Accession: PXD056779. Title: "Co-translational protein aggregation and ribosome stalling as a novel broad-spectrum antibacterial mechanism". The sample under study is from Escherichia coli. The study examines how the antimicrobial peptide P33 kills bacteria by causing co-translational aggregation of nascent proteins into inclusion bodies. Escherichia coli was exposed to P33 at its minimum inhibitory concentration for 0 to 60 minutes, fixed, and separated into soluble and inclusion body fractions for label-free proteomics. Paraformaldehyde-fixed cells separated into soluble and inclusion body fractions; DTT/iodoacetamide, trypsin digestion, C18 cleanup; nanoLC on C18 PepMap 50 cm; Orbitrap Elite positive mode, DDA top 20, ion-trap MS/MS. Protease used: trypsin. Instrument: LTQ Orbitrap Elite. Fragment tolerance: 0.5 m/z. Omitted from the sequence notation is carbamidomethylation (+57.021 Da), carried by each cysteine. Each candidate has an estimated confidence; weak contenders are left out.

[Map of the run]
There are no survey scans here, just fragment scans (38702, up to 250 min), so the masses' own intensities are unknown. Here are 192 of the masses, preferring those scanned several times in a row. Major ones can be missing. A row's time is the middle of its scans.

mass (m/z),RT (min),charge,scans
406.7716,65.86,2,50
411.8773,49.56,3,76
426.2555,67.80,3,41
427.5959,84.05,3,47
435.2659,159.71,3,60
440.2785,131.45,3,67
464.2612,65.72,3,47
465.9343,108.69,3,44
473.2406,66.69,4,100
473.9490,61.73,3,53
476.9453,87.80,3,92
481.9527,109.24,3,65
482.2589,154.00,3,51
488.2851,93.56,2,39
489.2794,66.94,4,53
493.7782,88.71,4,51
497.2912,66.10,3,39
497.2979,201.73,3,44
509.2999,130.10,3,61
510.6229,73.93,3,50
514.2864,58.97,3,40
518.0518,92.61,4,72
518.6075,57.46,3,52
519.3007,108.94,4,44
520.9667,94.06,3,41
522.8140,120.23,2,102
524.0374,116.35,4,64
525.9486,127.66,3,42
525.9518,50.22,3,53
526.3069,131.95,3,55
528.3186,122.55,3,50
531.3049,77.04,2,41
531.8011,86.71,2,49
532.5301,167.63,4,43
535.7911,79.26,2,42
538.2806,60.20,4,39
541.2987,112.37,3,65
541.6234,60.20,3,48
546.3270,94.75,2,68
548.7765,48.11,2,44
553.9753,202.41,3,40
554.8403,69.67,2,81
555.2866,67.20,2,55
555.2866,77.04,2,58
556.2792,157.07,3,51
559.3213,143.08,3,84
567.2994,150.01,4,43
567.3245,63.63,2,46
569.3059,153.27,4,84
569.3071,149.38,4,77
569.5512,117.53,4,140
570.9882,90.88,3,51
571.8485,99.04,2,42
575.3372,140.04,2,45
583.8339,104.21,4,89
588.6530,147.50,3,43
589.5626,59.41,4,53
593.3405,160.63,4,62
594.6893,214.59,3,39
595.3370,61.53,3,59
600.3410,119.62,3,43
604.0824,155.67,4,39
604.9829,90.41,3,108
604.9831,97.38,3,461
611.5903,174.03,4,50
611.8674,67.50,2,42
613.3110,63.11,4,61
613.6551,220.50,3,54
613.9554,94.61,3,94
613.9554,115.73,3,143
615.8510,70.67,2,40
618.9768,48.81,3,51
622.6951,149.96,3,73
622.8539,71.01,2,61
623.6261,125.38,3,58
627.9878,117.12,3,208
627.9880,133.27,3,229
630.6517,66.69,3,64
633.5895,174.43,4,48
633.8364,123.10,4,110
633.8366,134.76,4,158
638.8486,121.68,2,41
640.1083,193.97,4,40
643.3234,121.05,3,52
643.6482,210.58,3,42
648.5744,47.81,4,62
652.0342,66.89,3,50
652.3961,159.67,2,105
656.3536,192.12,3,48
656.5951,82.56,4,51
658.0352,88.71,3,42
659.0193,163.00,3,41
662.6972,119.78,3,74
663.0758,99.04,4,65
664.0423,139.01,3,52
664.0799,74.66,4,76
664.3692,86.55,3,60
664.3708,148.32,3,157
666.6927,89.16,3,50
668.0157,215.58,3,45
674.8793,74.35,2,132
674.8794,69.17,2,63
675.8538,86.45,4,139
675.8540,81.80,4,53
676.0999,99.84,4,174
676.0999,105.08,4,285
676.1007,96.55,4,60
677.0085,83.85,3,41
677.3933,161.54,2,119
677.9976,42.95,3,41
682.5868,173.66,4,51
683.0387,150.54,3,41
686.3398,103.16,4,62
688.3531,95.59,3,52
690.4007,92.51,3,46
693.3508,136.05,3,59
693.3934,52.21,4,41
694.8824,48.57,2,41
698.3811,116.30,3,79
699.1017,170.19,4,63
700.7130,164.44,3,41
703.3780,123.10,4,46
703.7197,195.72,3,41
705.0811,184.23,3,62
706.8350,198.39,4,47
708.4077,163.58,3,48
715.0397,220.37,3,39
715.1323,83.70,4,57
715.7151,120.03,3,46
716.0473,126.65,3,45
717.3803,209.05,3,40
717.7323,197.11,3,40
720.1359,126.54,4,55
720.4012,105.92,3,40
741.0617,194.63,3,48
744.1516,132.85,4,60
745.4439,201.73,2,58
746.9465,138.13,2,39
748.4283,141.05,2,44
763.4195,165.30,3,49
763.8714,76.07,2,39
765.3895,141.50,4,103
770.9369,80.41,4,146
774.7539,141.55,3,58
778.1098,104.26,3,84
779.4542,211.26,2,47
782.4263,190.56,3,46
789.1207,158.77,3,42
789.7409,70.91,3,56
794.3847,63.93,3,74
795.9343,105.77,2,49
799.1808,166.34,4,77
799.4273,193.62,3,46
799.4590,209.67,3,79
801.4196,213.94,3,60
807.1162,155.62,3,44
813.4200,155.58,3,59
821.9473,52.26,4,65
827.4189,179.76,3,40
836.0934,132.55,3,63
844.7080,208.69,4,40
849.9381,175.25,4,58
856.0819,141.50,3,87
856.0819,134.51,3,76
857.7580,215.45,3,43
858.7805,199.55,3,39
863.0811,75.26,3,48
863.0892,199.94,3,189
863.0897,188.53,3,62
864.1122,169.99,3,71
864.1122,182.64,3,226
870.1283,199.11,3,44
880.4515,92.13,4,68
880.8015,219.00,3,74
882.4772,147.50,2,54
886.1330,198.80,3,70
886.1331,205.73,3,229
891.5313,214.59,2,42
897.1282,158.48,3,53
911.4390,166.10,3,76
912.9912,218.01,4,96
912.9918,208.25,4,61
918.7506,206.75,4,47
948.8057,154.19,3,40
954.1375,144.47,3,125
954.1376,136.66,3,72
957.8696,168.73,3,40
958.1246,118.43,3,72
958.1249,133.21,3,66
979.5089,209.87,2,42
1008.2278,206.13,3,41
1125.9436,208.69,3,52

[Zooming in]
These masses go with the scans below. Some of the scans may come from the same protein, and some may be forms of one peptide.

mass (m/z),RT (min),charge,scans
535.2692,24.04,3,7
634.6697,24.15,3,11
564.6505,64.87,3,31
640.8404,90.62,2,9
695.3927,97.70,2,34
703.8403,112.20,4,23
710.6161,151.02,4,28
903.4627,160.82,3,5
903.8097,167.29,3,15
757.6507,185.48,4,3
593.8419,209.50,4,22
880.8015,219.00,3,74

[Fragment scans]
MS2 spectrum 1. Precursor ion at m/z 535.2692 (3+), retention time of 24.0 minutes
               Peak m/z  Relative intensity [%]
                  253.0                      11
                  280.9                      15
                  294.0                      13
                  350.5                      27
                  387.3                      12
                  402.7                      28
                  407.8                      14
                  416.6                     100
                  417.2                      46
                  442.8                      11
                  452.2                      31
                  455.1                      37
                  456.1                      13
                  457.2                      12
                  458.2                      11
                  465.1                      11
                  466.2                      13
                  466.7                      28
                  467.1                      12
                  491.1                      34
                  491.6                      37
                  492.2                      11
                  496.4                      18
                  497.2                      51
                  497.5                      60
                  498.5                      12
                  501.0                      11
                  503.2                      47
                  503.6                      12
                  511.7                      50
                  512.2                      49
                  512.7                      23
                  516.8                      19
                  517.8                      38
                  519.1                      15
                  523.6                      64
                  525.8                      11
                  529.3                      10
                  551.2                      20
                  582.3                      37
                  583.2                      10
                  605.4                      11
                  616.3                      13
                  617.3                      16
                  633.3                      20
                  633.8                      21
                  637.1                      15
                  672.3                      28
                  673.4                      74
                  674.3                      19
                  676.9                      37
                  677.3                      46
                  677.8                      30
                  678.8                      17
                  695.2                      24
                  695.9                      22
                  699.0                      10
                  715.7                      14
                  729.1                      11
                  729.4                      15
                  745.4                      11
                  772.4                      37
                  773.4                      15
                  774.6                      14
ID: GGHSGGEIHVGLGNANK (prob. 0.99)
Labelled peaks: 503.2 y5+, 616.3 y6+, 673.4 y7+, 772.4 y8+, 455.1 y9++, 511.7 y10++, 633.3 y13++, 676.9 y14++, 745.4 y15++, 497.5 y15+++, 582.3 b7+, 416.6 b9++, 466.2 b10++, 637.1 b14++, 672.3 b15++, 729.4 b16++, 583.2 b7+ 13C, 674.3 y7+ 13C, 773.4 y8+ 13C

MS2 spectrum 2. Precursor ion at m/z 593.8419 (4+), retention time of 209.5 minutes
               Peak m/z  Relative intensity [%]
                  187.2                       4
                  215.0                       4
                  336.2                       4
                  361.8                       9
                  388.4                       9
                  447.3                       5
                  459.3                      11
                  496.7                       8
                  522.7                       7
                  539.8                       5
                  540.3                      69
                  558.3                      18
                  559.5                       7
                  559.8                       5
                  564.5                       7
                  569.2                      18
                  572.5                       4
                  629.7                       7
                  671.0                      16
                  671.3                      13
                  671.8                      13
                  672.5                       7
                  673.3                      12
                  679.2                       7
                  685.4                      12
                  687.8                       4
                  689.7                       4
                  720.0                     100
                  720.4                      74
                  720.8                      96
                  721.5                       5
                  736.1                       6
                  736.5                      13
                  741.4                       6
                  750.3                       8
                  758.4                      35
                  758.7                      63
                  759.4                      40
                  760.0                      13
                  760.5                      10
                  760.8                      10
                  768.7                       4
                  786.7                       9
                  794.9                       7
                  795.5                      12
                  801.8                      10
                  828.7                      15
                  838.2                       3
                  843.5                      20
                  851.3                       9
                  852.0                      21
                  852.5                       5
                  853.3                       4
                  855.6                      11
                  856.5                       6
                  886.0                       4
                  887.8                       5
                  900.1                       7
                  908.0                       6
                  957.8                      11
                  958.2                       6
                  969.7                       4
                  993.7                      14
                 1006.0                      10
ID: WGVGKPLYQDLISRTKAALQK (prob. 0.90)
Labelled peaks: 388.4 y3+, 459.3 y4+, 759.4 y7+, 558.3 y10++, 736.5 y13++, 957.8 b17++, 741.4 y7-H2O+, 720.4 b7-H2O+ or b13-H2O++

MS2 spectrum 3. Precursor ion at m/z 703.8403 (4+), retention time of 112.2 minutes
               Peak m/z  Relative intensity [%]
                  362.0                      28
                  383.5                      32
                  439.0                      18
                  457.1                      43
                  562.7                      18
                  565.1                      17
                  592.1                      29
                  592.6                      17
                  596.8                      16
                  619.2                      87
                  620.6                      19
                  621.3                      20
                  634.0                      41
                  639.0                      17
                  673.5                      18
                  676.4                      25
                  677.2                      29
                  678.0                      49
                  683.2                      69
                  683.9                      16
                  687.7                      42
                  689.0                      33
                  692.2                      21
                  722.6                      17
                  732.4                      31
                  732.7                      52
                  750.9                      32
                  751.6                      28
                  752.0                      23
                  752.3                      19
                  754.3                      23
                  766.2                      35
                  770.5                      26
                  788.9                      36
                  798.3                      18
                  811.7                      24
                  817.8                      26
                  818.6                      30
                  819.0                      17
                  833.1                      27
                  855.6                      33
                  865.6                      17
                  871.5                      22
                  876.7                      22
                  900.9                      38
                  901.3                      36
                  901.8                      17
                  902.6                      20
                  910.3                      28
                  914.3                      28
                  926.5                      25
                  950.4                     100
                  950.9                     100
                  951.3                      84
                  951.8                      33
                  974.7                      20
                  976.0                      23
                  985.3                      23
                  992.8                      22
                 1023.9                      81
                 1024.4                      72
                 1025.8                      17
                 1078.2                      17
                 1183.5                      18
ID: GIASM(+15.99)HCSANVGEKGDVAVFFGLSGTGK (prob. 0.90)
Labelled peaks: 619.2 y7+, 766.2 y8+, 678.0 y14++, 865.6 b17++, 900.9 b18++, 950.4 b19++, 634.0 b19+++, 1023.9 b20++, 683.2 b20+++, 732.4 b21+++, 788.9 b23+++, 1183.5 b12-H2O+

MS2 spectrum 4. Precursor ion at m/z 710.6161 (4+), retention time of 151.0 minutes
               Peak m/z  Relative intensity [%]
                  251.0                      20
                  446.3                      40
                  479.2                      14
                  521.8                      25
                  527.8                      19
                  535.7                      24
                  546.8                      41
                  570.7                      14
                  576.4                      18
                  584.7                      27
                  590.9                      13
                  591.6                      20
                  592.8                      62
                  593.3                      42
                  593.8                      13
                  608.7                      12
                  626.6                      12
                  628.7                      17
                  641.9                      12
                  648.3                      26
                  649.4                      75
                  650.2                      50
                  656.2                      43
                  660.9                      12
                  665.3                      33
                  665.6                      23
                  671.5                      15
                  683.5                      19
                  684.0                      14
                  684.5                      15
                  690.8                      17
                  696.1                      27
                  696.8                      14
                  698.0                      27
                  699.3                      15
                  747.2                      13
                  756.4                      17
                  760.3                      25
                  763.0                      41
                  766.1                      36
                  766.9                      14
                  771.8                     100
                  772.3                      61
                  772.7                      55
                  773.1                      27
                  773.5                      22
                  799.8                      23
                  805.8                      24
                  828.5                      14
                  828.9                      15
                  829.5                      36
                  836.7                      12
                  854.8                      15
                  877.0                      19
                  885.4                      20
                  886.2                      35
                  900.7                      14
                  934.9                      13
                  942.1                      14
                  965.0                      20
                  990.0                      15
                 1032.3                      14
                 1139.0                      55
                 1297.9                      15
ID: M(+15.99)LNKPVEELNIITCHLGN(+0.98)GGSVSAIR (prob. 0.40) or none of these (prob. 0.60)
Labelled peaks: 446.3 y4+, 665.3 y13++, 771.8 y15++, 885.4 y17++, 590.9 y17+++, 942.1 y18++, 699.3 b6+, 479.2 b8++, 535.7 b9++, 592.8 b10++, 1297.9 b11+, 649.4 b11++, 756.4 b13++, 836.7 b14++, 990.0 b17++, 766.1 b21+++, 828.5 b7+ or y16++

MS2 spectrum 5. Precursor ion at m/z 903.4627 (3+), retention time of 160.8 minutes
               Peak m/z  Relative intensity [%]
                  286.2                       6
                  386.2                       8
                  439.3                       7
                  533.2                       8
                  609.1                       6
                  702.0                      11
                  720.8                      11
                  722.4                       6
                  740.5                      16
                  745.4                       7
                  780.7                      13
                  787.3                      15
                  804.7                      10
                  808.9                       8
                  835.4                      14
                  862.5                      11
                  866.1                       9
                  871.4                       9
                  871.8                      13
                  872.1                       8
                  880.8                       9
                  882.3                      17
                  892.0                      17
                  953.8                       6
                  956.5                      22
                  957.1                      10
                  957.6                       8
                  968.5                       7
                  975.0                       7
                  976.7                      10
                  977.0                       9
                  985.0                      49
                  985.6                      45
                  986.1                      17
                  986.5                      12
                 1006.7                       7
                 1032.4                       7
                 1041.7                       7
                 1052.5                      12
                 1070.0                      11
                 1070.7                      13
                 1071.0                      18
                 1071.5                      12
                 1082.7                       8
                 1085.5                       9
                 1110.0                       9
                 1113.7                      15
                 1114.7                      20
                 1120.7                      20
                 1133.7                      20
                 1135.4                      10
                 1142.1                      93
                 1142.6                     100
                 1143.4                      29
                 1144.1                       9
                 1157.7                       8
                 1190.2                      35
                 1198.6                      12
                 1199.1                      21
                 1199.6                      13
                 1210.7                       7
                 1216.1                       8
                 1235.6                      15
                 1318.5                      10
ID: IGAAIGSGIGGLGLIEEN(+0.98)HTSLM(+15.99)NGGPR (prob. 0.40) or IGAAIGSGIGGLGLIEENHTSLM(+15.99)N(+0.98)GGPR (prob. 0.15) or none of these (prob. 0.45)
Labelled peaks (top candidate): 386.2 y4+, 1085.5 y10+, 871.4 y16++, 956.5 y18++, 985.0 y19++, 1041.7 y20++, 1070.0 y21++, 1113.7 y22++, 1142.1 y23++, 1198.6 y24++, 866.1 y27+++, 740.5 b9+, 975.0 b21++, 722.4 b9-H2O+, 1006.7 b13-H2O+

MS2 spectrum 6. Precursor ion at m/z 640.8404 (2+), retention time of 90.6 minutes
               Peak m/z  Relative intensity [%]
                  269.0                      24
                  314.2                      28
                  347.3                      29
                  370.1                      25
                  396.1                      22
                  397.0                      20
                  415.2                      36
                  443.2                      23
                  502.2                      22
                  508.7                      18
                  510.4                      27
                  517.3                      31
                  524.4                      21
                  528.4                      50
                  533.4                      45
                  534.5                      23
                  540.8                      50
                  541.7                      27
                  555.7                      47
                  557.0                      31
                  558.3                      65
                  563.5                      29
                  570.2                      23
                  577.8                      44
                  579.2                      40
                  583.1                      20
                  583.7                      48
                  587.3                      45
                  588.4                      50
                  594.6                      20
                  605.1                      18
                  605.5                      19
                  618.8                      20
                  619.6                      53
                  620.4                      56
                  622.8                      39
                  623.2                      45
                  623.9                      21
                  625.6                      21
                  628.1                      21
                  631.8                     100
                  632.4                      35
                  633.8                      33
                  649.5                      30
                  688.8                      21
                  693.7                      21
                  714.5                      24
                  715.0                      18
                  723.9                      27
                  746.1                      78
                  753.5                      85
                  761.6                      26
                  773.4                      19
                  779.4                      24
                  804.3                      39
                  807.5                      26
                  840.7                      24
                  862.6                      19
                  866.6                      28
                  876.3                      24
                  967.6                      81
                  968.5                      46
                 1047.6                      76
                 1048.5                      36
ID: AEITLDYQLKS (prob. 0.99)
Labelled peaks: 347.3 y3+, 753.5 y6+, 866.6 y7+, 967.6 y8+, 540.8 y9++, 605.5 y10++, 314.2 b3+, 415.2 b4+, 528.4 b5+, 1047.6 b9+, 510.4 b5-H2O+, 631.8 parent-H2O++, 968.5 y8+ 13C, 1048.5 b9+ 13C

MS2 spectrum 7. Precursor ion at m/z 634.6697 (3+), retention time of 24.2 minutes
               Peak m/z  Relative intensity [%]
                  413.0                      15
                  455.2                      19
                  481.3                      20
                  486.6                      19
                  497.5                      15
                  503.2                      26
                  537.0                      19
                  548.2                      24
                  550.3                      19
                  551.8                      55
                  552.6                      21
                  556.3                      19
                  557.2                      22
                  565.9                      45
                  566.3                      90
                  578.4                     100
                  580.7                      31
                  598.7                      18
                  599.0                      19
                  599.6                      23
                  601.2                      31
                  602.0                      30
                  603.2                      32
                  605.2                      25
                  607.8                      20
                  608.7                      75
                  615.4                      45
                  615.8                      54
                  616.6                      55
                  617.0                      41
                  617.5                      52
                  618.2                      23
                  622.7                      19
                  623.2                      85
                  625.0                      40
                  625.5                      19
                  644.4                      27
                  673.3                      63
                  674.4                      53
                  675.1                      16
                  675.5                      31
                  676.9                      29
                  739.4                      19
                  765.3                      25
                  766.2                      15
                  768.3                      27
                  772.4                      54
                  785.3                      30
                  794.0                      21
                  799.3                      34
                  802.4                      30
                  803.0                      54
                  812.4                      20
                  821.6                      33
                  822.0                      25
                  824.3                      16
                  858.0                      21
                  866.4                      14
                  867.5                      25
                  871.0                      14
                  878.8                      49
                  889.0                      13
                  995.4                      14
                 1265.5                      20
Relative to scan 1, this peptide measures about 298.20 Da heavier. The peaks in common include that scan's y5+, y6+, y7+, y8+, y9++ and y14++. Shifted by that mass, divided by the ion's charge: that scan's b10++ to 615.4 (b13++ here), b15++ to 821.6 (b18++ here), b16++ to 878.8 (b19++ here).
ID: GLKGGHSGGEIHVGLGNANK (prob. 0.99)
Labelled peaks: 503.2 y5+, 616.6 y6+, 673.3 y7+, 772.4 y8+, 455.2 y9++, 605.2 y12++, 1265.5 y13+, 676.9 y14++, 802.4 y17++, 866.4 y18++, 578.4 y18+++, 550.3 b6+, 566.3 b12++, 615.4 b13++, 821.6 b18++, 548.2 b18+++, 878.8 b19++, 812.4 b18-H2O++, 497.5 b11++ or y15+++

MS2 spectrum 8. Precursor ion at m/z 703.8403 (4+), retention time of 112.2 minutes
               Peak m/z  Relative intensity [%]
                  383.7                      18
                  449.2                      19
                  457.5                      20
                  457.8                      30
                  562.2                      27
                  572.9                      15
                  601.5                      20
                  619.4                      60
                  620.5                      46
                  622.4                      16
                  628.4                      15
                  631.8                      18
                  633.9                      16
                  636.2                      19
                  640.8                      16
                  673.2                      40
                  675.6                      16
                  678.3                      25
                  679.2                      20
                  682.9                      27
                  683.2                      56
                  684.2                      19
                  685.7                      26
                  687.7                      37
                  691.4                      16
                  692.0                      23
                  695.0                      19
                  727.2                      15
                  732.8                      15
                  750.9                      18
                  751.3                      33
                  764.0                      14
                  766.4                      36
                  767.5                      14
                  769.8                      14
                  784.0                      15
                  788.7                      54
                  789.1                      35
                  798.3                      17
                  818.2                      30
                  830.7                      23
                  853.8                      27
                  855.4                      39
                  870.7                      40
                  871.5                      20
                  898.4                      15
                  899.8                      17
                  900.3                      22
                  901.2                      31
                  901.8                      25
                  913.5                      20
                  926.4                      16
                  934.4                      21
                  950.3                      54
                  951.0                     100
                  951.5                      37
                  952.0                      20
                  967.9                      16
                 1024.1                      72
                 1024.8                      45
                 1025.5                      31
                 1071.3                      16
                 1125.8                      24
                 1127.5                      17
Same precursor as scan 3 and at about the same time. Shared peaks include scan 3's b18++, b19++, b20++, b20+++, b23+++, y7+ and y8+.
ID: GIASM(+15.99)HCSANVGEKGDVAVFFGLSGTGK (prob. 0.90)
Labelled peaks: 449.2 y5+, 562.2 y6+, 619.4 y7+, 766.4 y8+, 383.7 y8++, 913.5 y9+, 572.9 b11++, 901.2 b18++, 950.3 b19++, 1024.1 b20++, 683.2 b20+++, 751.3 b22+++, 788.7 b23+++, 870.7 b26+++, 1127.5 b11-NH3+, 457.5 y9++ or b9-H2O++, 767.5 y8+ 13C

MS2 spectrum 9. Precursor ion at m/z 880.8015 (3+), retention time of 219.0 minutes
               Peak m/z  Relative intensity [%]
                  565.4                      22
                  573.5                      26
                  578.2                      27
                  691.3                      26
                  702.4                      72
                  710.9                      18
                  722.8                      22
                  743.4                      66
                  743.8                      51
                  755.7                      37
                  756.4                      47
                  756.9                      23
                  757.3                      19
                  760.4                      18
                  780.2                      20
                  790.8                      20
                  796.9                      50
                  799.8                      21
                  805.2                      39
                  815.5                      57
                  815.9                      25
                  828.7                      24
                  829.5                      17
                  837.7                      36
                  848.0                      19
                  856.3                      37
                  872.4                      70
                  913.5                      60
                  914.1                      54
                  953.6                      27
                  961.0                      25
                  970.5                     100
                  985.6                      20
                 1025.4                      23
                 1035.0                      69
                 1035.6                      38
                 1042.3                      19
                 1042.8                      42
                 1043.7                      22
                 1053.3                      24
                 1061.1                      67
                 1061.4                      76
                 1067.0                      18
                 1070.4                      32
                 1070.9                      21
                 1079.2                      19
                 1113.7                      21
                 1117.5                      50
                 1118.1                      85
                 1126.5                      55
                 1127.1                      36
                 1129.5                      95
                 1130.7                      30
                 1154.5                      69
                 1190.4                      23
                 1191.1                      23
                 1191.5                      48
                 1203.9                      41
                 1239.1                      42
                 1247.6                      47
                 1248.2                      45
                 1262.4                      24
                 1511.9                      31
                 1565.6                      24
ID: SFGDIPLVHGMPFISGIGIEALQNK (prob. 0.99)
Labelled peaks: 573.5 y5+, 702.4 y6+, 815.5 y7+, 872.4 y8+, 985.6 y9+, 1042.8 y10+, 1129.5 y11+, 565.4 y11++, 743.8 y14++, 1061.4 y20++, 1203.9 y23++, 1154.5 b11+, 578.2 b11++, 1511.9 b14+, 756.4 b14++, 799.8 b15++, 828.7 b16++, 913.5 b18++, 970.5 b19++, 1035.0 b20++, 1070.4 b21++, 1126.5 b22++, 1191.1 b23++, 1247.6 b24++, 790.8 b15-H2O++, 961.0 b19-H2O++, 1043.7 y10+ 13C, 1130.7 y11+ 13C

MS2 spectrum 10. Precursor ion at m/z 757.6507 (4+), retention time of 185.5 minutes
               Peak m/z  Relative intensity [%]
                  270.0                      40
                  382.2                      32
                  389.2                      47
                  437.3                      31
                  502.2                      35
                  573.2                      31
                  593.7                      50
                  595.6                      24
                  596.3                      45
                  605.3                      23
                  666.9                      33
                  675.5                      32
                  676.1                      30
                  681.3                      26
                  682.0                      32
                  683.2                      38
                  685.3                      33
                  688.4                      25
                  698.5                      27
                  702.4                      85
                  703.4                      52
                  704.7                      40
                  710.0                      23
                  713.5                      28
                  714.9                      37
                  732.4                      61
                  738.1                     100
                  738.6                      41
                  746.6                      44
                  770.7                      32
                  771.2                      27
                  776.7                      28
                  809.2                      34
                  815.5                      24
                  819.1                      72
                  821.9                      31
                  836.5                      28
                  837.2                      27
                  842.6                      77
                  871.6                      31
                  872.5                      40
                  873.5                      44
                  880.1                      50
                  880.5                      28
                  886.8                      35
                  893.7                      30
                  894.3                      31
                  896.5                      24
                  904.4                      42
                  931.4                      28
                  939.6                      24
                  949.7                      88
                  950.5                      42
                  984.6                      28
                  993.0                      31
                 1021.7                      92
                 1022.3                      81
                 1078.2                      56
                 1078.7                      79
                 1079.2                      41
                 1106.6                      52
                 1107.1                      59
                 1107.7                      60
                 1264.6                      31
ID: VDRSFGDIPLVHGM(+15.99)PFISGIGIEALQNK via the M+1 peak (prob. 0.98)
Labelled peaks: 389.2 y3+, 502.2 y4+, 573.2 y5+, 702.4 y6+, 815.5 y7+, 872.5 y8+, 605.3 b5+, 771.2 b14++, 595.6 b16+++, 949.7 b17++, 993.0 b18++, 1021.7 b19++, 1078.2 b20++, 1106.6 b21++, 842.6 b24+++

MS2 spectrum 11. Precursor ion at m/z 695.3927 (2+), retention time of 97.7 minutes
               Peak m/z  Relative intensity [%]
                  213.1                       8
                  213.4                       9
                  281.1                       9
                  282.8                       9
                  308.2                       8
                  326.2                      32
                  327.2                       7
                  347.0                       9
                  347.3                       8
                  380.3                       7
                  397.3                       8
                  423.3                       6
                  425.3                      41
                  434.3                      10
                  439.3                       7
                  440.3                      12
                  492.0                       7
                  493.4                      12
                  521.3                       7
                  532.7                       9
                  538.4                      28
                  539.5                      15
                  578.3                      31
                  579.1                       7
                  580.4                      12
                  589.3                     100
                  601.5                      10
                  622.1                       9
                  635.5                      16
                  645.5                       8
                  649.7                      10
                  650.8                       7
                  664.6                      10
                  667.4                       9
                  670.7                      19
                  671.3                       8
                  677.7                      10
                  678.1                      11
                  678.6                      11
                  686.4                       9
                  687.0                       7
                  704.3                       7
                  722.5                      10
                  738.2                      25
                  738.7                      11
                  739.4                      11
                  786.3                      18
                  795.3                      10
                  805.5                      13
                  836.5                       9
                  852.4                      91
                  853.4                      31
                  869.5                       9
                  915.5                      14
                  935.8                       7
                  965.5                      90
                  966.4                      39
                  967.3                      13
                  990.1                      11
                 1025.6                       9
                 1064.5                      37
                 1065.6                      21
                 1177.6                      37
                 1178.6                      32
ID: LVLVLNCGSSSLK (prob. 0.99)
Labelled peaks: 347.3 y3+, 434.3 y4+, 521.3 y5+, 578.3 y6+, 852.4 y8+, 965.5 y9+, 1064.5 y10+, 532.7 y10++, 1177.6 y11+, 589.3 y11++, 213.1 b2+, 326.2 b3+, 425.3 b4+, 538.4 b5+, 869.5 b8+, 308.2 b3-H2O+, 635.5 b6-NH3+, 795.3 b7-NH3+, 1025.6 b10-H2O+, 397.3 a4+, 686.4 parent-H2O++, 579.1 y6+ 13C, 853.4 y8+ 13C, 966.4 y9+ 13C, 1065.6 y10+ 13C, 1178.6 y11+ 13C

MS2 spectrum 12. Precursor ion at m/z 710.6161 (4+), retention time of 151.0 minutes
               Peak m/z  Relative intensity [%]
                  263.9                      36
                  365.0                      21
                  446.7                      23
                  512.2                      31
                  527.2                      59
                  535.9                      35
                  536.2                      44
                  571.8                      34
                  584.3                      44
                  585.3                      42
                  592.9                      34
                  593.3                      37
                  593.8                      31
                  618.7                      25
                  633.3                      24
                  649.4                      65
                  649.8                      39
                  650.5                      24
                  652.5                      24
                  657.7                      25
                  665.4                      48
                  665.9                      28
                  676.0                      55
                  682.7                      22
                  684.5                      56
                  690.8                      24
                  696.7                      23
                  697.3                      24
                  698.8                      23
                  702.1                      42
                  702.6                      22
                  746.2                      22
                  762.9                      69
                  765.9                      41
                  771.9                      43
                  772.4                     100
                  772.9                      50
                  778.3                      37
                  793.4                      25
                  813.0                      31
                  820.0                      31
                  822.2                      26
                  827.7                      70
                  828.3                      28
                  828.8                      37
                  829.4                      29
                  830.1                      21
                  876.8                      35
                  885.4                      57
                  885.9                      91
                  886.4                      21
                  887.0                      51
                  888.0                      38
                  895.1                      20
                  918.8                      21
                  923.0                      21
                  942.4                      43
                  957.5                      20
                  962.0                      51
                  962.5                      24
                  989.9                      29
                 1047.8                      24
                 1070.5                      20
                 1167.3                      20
ID: M(+15.99)LNKPVEELNIITCHLGN(+0.98)GGSVSAIR (prob. 0.80) or M(+15.99)LNKPVEELN(+0.98)IITCHLGNGGSVSAIR (prob. 0.10)
Labelled peaks (top candidate): 772.4 y15++, 885.9 y17++, 942.4 y18++, 957.5 b8+, 1070.5 b9+, 535.9 b9++, 592.9 b10++, 649.4 b11++, 989.9 b17++, 1047.8 b18++, 698.8 b18+++, 765.9 b21+++, 828.3 b7+ or y16++

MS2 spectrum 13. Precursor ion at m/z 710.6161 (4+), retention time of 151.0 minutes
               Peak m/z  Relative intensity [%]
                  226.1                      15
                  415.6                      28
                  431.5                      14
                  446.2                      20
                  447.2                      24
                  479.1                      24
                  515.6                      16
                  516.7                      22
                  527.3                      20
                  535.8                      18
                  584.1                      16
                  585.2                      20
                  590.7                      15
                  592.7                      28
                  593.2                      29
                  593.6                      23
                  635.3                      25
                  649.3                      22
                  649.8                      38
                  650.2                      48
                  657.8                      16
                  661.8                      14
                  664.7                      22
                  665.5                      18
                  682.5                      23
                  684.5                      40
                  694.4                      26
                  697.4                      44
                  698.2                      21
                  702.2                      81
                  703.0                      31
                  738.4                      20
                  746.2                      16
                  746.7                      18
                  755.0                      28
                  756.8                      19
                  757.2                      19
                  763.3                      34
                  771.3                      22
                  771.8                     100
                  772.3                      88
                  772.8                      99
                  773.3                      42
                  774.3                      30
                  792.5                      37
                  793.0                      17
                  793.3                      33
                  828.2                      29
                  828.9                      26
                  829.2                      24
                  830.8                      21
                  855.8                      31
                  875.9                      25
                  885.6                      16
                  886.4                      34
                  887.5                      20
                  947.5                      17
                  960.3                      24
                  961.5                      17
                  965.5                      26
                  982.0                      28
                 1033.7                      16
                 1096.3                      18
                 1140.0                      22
ID: M(+15.99)LNKPVEELNIITCHLGN(+0.98)GGSVSAIR (prob. 0.65) or none of these (prob. 0.35)
Labelled peaks: 446.2 y4+, 431.5 y9++, 664.7 y13++, 771.8 y15++, 828.9 y16++, 885.6 y17++, 535.8 b9++, 592.7 b10++, 649.8 b11++, 756.8 b13++, 527.3 y5-H2O+

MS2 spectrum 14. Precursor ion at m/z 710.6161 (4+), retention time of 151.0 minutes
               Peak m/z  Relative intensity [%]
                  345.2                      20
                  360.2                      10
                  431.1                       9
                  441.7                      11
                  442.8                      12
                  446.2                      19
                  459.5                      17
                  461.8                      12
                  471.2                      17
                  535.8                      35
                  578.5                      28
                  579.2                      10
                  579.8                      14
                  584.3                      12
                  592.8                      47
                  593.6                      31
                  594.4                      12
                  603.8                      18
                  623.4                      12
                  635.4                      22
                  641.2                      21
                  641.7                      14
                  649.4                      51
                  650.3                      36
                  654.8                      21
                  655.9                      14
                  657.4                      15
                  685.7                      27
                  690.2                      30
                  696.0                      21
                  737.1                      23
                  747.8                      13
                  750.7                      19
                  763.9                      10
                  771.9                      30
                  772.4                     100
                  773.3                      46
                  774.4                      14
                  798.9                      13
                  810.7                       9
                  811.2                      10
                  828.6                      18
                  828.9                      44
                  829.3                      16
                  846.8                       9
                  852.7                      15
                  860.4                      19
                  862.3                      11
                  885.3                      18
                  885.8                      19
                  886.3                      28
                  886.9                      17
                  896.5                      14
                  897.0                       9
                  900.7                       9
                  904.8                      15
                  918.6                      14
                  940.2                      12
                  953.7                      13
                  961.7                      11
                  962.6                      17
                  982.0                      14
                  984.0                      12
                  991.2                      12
ID: M(+15.99)LNKPVEELNIITCHLGN(+0.98)GGSVSAIR (prob. 0.40) or none of these (prob. 0.60)
Labelled peaks: 918.6 y10+, 772.4 y15++, 828.9 y16++, 885.8 y17++, 535.8 b9++, 592.8 b10++, 649.4 b11++, 961.7 b16++

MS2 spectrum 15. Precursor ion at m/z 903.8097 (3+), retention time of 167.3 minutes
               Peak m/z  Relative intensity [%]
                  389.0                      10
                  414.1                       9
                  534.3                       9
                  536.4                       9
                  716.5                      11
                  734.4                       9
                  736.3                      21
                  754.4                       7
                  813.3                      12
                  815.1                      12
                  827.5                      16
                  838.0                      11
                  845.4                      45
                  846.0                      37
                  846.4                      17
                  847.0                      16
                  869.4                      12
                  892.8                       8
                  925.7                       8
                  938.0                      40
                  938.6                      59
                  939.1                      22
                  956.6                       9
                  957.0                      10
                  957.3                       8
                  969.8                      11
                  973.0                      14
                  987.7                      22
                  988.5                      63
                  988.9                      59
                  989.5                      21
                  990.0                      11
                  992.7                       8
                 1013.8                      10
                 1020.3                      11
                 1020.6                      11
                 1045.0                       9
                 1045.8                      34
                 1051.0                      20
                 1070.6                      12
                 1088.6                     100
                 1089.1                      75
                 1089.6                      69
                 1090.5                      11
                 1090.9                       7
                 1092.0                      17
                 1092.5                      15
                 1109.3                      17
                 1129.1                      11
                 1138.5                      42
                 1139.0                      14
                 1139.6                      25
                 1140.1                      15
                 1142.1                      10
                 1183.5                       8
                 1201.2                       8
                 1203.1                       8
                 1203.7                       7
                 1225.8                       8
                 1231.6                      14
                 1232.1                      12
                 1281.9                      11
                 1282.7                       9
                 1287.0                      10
ID: FTGEVSLTGQPFVM(+15.99)EPSKTVGQLLK (prob. 0.99)
Labelled peaks: 1070.6 y10+, 845.4 y15++, 938.0 y17++, 988.5 y18++, 1045.0 y19++, 1088.6 y20++, 1138.5 y21++, 1203.1 y22++, 1231.6 y23++, 534.3 b5+, 734.4 b7+, 1020.6 b10+, 1225.8 b23++, 1282.7 b24++, 956.6 y9-NH3+, 992.7 a10+, 869.4 b16++ or y8-NH3+

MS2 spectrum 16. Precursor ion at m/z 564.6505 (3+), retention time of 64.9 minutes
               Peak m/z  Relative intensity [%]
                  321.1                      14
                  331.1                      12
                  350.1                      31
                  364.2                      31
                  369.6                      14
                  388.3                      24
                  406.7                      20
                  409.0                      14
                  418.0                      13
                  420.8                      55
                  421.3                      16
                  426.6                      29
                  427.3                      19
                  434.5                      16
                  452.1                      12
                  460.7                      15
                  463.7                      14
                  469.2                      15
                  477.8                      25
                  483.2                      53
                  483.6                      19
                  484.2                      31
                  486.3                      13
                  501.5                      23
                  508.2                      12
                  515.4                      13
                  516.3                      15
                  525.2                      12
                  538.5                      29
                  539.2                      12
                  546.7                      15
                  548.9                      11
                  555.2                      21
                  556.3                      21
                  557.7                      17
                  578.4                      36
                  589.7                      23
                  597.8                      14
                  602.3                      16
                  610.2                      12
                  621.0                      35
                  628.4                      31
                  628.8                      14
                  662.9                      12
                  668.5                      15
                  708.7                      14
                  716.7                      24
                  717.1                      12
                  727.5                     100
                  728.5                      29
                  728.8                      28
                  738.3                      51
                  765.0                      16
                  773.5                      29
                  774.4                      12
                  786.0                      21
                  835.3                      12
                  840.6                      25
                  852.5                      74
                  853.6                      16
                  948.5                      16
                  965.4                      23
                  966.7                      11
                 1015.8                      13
Relative to scan 11, this peptide measures about 302.16 Da heavier. The peaks in common include that scan's y4+, y6+, y8+, y9+ and y11++. Moved by the same mass: that scan's b2+ to 515.4 (b5+ here), b3+ to 628.4 (b6+ here), b4+ to 727.5 (b7+ here), b5+ to 840.6 (b8+ here).
ID: SSKLVLVLNCGSSSLK (prob. 0.99)
Labelled peaks: 434.5 y4+, 578.4 y6+, 738.3 y7+, 852.5 y8+, 426.6 y8++, 965.4 y9+, 483.2 y9++, 589.7 y11++, 515.4 b5+, 628.4 b6+, 727.5 b7+, 364.2 b7++, 840.6 b8+, 420.8 b8++, 477.8 b9++, 717.1 b14++, 773.5 b15++, 621.0 b12-H2O++, 728.5 b7+ 13C, 853.6 y8+ 13C

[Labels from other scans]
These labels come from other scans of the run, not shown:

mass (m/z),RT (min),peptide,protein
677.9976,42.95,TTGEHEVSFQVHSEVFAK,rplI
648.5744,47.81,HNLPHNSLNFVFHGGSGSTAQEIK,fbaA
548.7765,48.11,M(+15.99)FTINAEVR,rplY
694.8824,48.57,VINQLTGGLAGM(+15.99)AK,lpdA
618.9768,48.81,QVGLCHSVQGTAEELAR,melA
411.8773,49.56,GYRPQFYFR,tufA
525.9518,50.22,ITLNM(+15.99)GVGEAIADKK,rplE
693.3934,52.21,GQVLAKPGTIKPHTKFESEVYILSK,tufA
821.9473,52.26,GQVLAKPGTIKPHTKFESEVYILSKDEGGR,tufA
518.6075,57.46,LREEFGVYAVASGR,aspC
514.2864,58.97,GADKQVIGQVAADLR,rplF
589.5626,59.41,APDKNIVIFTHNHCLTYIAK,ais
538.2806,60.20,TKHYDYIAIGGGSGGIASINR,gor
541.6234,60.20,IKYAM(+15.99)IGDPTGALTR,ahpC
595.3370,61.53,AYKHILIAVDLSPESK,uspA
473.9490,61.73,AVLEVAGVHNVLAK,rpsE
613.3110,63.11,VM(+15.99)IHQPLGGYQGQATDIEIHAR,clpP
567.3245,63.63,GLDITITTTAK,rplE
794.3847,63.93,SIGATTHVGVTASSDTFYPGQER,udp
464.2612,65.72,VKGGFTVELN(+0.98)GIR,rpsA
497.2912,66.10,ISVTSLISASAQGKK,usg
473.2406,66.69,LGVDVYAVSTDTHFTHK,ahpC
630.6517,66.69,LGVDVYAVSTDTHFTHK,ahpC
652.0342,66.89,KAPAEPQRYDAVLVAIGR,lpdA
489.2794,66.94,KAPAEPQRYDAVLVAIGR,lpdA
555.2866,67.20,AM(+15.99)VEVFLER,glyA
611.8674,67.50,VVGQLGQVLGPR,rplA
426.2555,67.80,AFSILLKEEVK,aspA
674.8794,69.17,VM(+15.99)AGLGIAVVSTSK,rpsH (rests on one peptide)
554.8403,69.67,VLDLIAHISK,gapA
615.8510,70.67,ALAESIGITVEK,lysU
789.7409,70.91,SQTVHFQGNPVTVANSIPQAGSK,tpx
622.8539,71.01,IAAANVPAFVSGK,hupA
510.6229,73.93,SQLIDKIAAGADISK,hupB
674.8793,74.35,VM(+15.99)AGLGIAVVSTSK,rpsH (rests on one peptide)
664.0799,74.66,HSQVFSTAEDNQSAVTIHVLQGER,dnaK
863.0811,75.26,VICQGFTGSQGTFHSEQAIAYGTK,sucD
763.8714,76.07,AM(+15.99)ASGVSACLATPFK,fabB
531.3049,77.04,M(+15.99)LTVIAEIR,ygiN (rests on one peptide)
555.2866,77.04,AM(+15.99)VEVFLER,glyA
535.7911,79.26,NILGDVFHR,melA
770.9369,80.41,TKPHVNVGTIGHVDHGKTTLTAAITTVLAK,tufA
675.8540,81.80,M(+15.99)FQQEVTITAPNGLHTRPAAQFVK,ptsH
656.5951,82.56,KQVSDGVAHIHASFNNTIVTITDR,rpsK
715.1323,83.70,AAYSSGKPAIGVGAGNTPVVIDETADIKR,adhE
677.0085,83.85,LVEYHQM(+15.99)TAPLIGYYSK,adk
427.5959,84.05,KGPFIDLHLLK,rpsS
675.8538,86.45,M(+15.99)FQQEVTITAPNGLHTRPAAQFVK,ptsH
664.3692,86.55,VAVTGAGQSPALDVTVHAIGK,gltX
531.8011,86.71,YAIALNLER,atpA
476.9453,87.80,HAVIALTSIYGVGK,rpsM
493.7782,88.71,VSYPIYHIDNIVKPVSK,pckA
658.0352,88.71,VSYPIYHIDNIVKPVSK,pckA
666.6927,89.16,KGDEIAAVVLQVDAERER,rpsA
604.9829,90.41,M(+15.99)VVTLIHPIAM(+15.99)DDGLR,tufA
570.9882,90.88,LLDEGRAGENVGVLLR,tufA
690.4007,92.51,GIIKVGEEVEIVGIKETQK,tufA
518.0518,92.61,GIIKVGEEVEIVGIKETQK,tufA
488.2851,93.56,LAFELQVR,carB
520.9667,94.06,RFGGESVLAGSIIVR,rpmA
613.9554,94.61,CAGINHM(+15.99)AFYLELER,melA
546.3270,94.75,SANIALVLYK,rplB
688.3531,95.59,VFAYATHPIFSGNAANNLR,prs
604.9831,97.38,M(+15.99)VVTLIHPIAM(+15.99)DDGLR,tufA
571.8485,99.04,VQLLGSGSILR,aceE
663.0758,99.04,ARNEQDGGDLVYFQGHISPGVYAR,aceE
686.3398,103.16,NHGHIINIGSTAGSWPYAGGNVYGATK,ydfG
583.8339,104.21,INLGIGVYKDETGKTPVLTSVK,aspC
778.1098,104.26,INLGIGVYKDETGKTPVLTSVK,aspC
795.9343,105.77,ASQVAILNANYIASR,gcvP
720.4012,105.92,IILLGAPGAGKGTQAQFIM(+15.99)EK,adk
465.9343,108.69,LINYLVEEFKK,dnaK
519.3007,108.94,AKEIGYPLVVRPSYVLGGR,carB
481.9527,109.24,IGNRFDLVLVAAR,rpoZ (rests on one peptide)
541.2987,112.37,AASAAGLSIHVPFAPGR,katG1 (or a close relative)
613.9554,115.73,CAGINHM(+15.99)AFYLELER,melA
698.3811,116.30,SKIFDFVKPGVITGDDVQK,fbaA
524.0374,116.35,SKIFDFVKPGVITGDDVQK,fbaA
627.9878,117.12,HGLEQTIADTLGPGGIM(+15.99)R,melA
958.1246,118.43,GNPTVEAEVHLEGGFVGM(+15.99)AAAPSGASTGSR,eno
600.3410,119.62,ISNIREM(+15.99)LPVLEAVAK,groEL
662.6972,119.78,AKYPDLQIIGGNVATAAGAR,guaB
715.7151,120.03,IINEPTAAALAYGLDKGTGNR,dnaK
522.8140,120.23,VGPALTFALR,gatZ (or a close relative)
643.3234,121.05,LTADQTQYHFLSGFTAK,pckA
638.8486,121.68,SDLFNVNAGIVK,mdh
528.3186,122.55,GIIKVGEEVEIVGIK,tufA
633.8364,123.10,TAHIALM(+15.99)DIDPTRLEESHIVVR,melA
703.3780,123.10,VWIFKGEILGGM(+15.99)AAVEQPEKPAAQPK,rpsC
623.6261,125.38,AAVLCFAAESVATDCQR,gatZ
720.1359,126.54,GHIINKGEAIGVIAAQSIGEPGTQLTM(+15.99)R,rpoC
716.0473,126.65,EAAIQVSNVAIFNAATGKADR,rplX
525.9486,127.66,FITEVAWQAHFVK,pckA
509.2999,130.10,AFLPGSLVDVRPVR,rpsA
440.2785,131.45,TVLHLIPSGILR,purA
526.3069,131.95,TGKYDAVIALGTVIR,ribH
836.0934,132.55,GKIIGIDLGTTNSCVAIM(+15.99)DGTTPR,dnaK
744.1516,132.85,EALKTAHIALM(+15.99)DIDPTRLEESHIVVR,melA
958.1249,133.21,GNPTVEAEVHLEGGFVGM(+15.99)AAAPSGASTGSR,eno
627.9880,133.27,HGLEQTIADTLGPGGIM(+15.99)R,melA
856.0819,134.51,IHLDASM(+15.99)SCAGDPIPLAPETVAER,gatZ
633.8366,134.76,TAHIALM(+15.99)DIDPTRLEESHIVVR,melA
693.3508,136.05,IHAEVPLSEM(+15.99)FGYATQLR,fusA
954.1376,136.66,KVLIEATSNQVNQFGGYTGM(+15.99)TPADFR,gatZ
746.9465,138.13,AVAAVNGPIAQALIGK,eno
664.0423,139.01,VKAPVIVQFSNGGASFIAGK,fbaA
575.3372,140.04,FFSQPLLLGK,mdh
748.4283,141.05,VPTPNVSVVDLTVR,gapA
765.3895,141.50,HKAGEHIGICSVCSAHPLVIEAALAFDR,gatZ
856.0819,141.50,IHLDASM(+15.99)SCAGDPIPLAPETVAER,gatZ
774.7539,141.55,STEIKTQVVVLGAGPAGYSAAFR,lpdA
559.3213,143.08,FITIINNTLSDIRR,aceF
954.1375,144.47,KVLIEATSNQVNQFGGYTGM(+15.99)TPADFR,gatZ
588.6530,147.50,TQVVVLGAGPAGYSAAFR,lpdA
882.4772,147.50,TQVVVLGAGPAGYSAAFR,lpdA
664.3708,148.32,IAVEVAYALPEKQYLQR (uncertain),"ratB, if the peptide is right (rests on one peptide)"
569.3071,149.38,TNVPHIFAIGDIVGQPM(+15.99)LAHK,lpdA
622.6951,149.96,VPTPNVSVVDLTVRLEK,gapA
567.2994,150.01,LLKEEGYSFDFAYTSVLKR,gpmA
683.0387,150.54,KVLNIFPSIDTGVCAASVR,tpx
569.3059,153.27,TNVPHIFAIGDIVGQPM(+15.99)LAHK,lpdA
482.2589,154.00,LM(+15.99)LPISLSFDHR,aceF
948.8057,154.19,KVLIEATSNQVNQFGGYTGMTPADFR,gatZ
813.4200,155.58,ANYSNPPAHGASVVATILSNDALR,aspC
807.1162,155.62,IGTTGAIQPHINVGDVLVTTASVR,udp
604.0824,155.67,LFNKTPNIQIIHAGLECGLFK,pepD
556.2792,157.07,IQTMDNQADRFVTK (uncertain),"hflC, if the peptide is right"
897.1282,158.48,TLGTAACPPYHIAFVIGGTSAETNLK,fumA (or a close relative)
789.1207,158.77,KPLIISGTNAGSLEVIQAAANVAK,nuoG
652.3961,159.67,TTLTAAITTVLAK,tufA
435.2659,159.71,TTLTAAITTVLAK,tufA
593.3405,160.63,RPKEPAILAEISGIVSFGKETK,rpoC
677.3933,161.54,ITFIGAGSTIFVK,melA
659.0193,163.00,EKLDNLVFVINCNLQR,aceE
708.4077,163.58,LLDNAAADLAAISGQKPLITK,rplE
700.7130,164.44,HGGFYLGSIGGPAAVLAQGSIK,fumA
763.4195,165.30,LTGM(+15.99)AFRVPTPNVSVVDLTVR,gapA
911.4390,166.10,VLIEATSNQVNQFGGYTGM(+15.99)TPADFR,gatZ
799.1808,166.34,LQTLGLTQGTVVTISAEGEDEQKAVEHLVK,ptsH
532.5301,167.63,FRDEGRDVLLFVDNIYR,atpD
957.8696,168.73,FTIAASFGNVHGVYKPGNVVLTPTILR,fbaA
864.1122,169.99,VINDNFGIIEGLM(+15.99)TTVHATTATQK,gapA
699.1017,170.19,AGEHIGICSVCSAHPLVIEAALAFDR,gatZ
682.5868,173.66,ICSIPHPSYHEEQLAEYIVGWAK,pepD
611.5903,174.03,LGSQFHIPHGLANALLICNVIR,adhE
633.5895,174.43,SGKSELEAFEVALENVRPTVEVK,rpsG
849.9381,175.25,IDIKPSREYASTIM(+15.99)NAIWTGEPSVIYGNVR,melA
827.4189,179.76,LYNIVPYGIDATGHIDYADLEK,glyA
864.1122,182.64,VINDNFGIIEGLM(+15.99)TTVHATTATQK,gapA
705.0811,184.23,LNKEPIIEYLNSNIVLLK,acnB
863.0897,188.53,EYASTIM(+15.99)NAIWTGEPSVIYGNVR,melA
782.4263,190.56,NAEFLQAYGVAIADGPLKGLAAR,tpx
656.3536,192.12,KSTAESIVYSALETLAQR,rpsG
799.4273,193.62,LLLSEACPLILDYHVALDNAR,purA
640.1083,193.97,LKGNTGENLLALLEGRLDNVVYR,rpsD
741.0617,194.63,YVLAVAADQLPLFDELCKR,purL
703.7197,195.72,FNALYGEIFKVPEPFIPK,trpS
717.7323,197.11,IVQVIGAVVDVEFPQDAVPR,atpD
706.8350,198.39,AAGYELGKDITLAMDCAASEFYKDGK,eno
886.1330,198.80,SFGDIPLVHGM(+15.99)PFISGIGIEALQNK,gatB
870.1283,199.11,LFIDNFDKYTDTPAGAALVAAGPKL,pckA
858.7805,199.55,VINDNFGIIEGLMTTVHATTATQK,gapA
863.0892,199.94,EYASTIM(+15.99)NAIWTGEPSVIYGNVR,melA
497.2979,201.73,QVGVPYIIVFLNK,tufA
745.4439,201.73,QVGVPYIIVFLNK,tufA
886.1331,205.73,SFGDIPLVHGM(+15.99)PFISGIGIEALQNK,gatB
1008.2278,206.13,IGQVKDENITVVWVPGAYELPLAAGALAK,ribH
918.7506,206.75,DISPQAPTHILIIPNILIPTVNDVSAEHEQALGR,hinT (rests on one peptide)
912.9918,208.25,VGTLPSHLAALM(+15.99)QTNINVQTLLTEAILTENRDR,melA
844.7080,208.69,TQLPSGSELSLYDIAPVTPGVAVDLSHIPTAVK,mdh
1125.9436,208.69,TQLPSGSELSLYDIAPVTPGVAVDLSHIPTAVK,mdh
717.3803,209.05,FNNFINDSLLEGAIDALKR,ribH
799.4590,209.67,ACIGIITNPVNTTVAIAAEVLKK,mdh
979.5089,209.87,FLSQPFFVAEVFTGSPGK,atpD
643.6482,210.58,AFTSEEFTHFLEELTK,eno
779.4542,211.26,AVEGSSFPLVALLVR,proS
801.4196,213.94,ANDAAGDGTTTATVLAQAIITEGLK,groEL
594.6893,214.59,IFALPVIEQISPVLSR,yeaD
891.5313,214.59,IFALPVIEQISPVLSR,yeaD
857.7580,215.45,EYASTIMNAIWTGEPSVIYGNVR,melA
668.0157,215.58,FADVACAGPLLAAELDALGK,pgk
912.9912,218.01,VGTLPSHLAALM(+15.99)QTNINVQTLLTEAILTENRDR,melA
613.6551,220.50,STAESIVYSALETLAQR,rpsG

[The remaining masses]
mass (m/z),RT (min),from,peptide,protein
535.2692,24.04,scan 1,GGHSGGEIHVGLGNANK,pepD
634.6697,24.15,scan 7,GLKGGHSGGEIHVGLGNANK,pepD
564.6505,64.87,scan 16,SSKLVLVLNCGSSSLK,ackA
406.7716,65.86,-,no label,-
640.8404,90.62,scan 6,AEITLDYQLKS,osmC
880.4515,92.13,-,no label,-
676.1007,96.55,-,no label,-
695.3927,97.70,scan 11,LVLVLNCGSSSLK,ackA
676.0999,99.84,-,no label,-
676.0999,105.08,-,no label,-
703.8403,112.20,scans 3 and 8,GIASM(+15.99)HCSANVGEKGDVAVFFGLSGTGK,pckA
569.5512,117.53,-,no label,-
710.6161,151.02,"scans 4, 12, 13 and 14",M(+15.99)LNKPVEELNIITCHLGN(+0.98)GGSVSAIR (site uncertain),ackA
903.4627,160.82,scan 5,IGAAIGSGIGGLGLIEEN(+0.98)HTSLM(+15.99)NGGPR (only a guess),"fabF, if the peptide is right"
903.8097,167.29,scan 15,FTGEVSLTGQPFVM(+15.99)EPSKTVGQLLK,tsf
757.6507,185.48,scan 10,VDRSFGDIPLVHGM(+15.99)PFISGIGIEALQNK via the M+1 peak,gatB
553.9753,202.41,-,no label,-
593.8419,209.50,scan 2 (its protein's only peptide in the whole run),WGVGKPLYQDLISRTKAALQK,9-O-acetyl-N-acetylneuraminic acid deacetylase (A0AAN1AIZ4) (rests on one peptide)
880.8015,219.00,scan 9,SFGDIPLVHGMPFISGIGIEALQNK,gatB
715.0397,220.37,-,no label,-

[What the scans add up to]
- Scans 1 and 7: 2 peptides of Cytosol non-specific dipeptidase (pepD, P15288). These scans cover residues 210-229 of its 485 residues.
- Scans 9 and 10: 2 peptides of PTS system galactitol-specific EIIB component (gatB, P37188). These scans cover residues 60-87 of its 94 residues.
- Scans 11, 12 and 16: 3 peptides of Acetate kinase (ackA, P0A6A5). These scans cover residues 2-17 and 196-221 of its 400 residues. Scans 4, 13 and 14 may belong here too.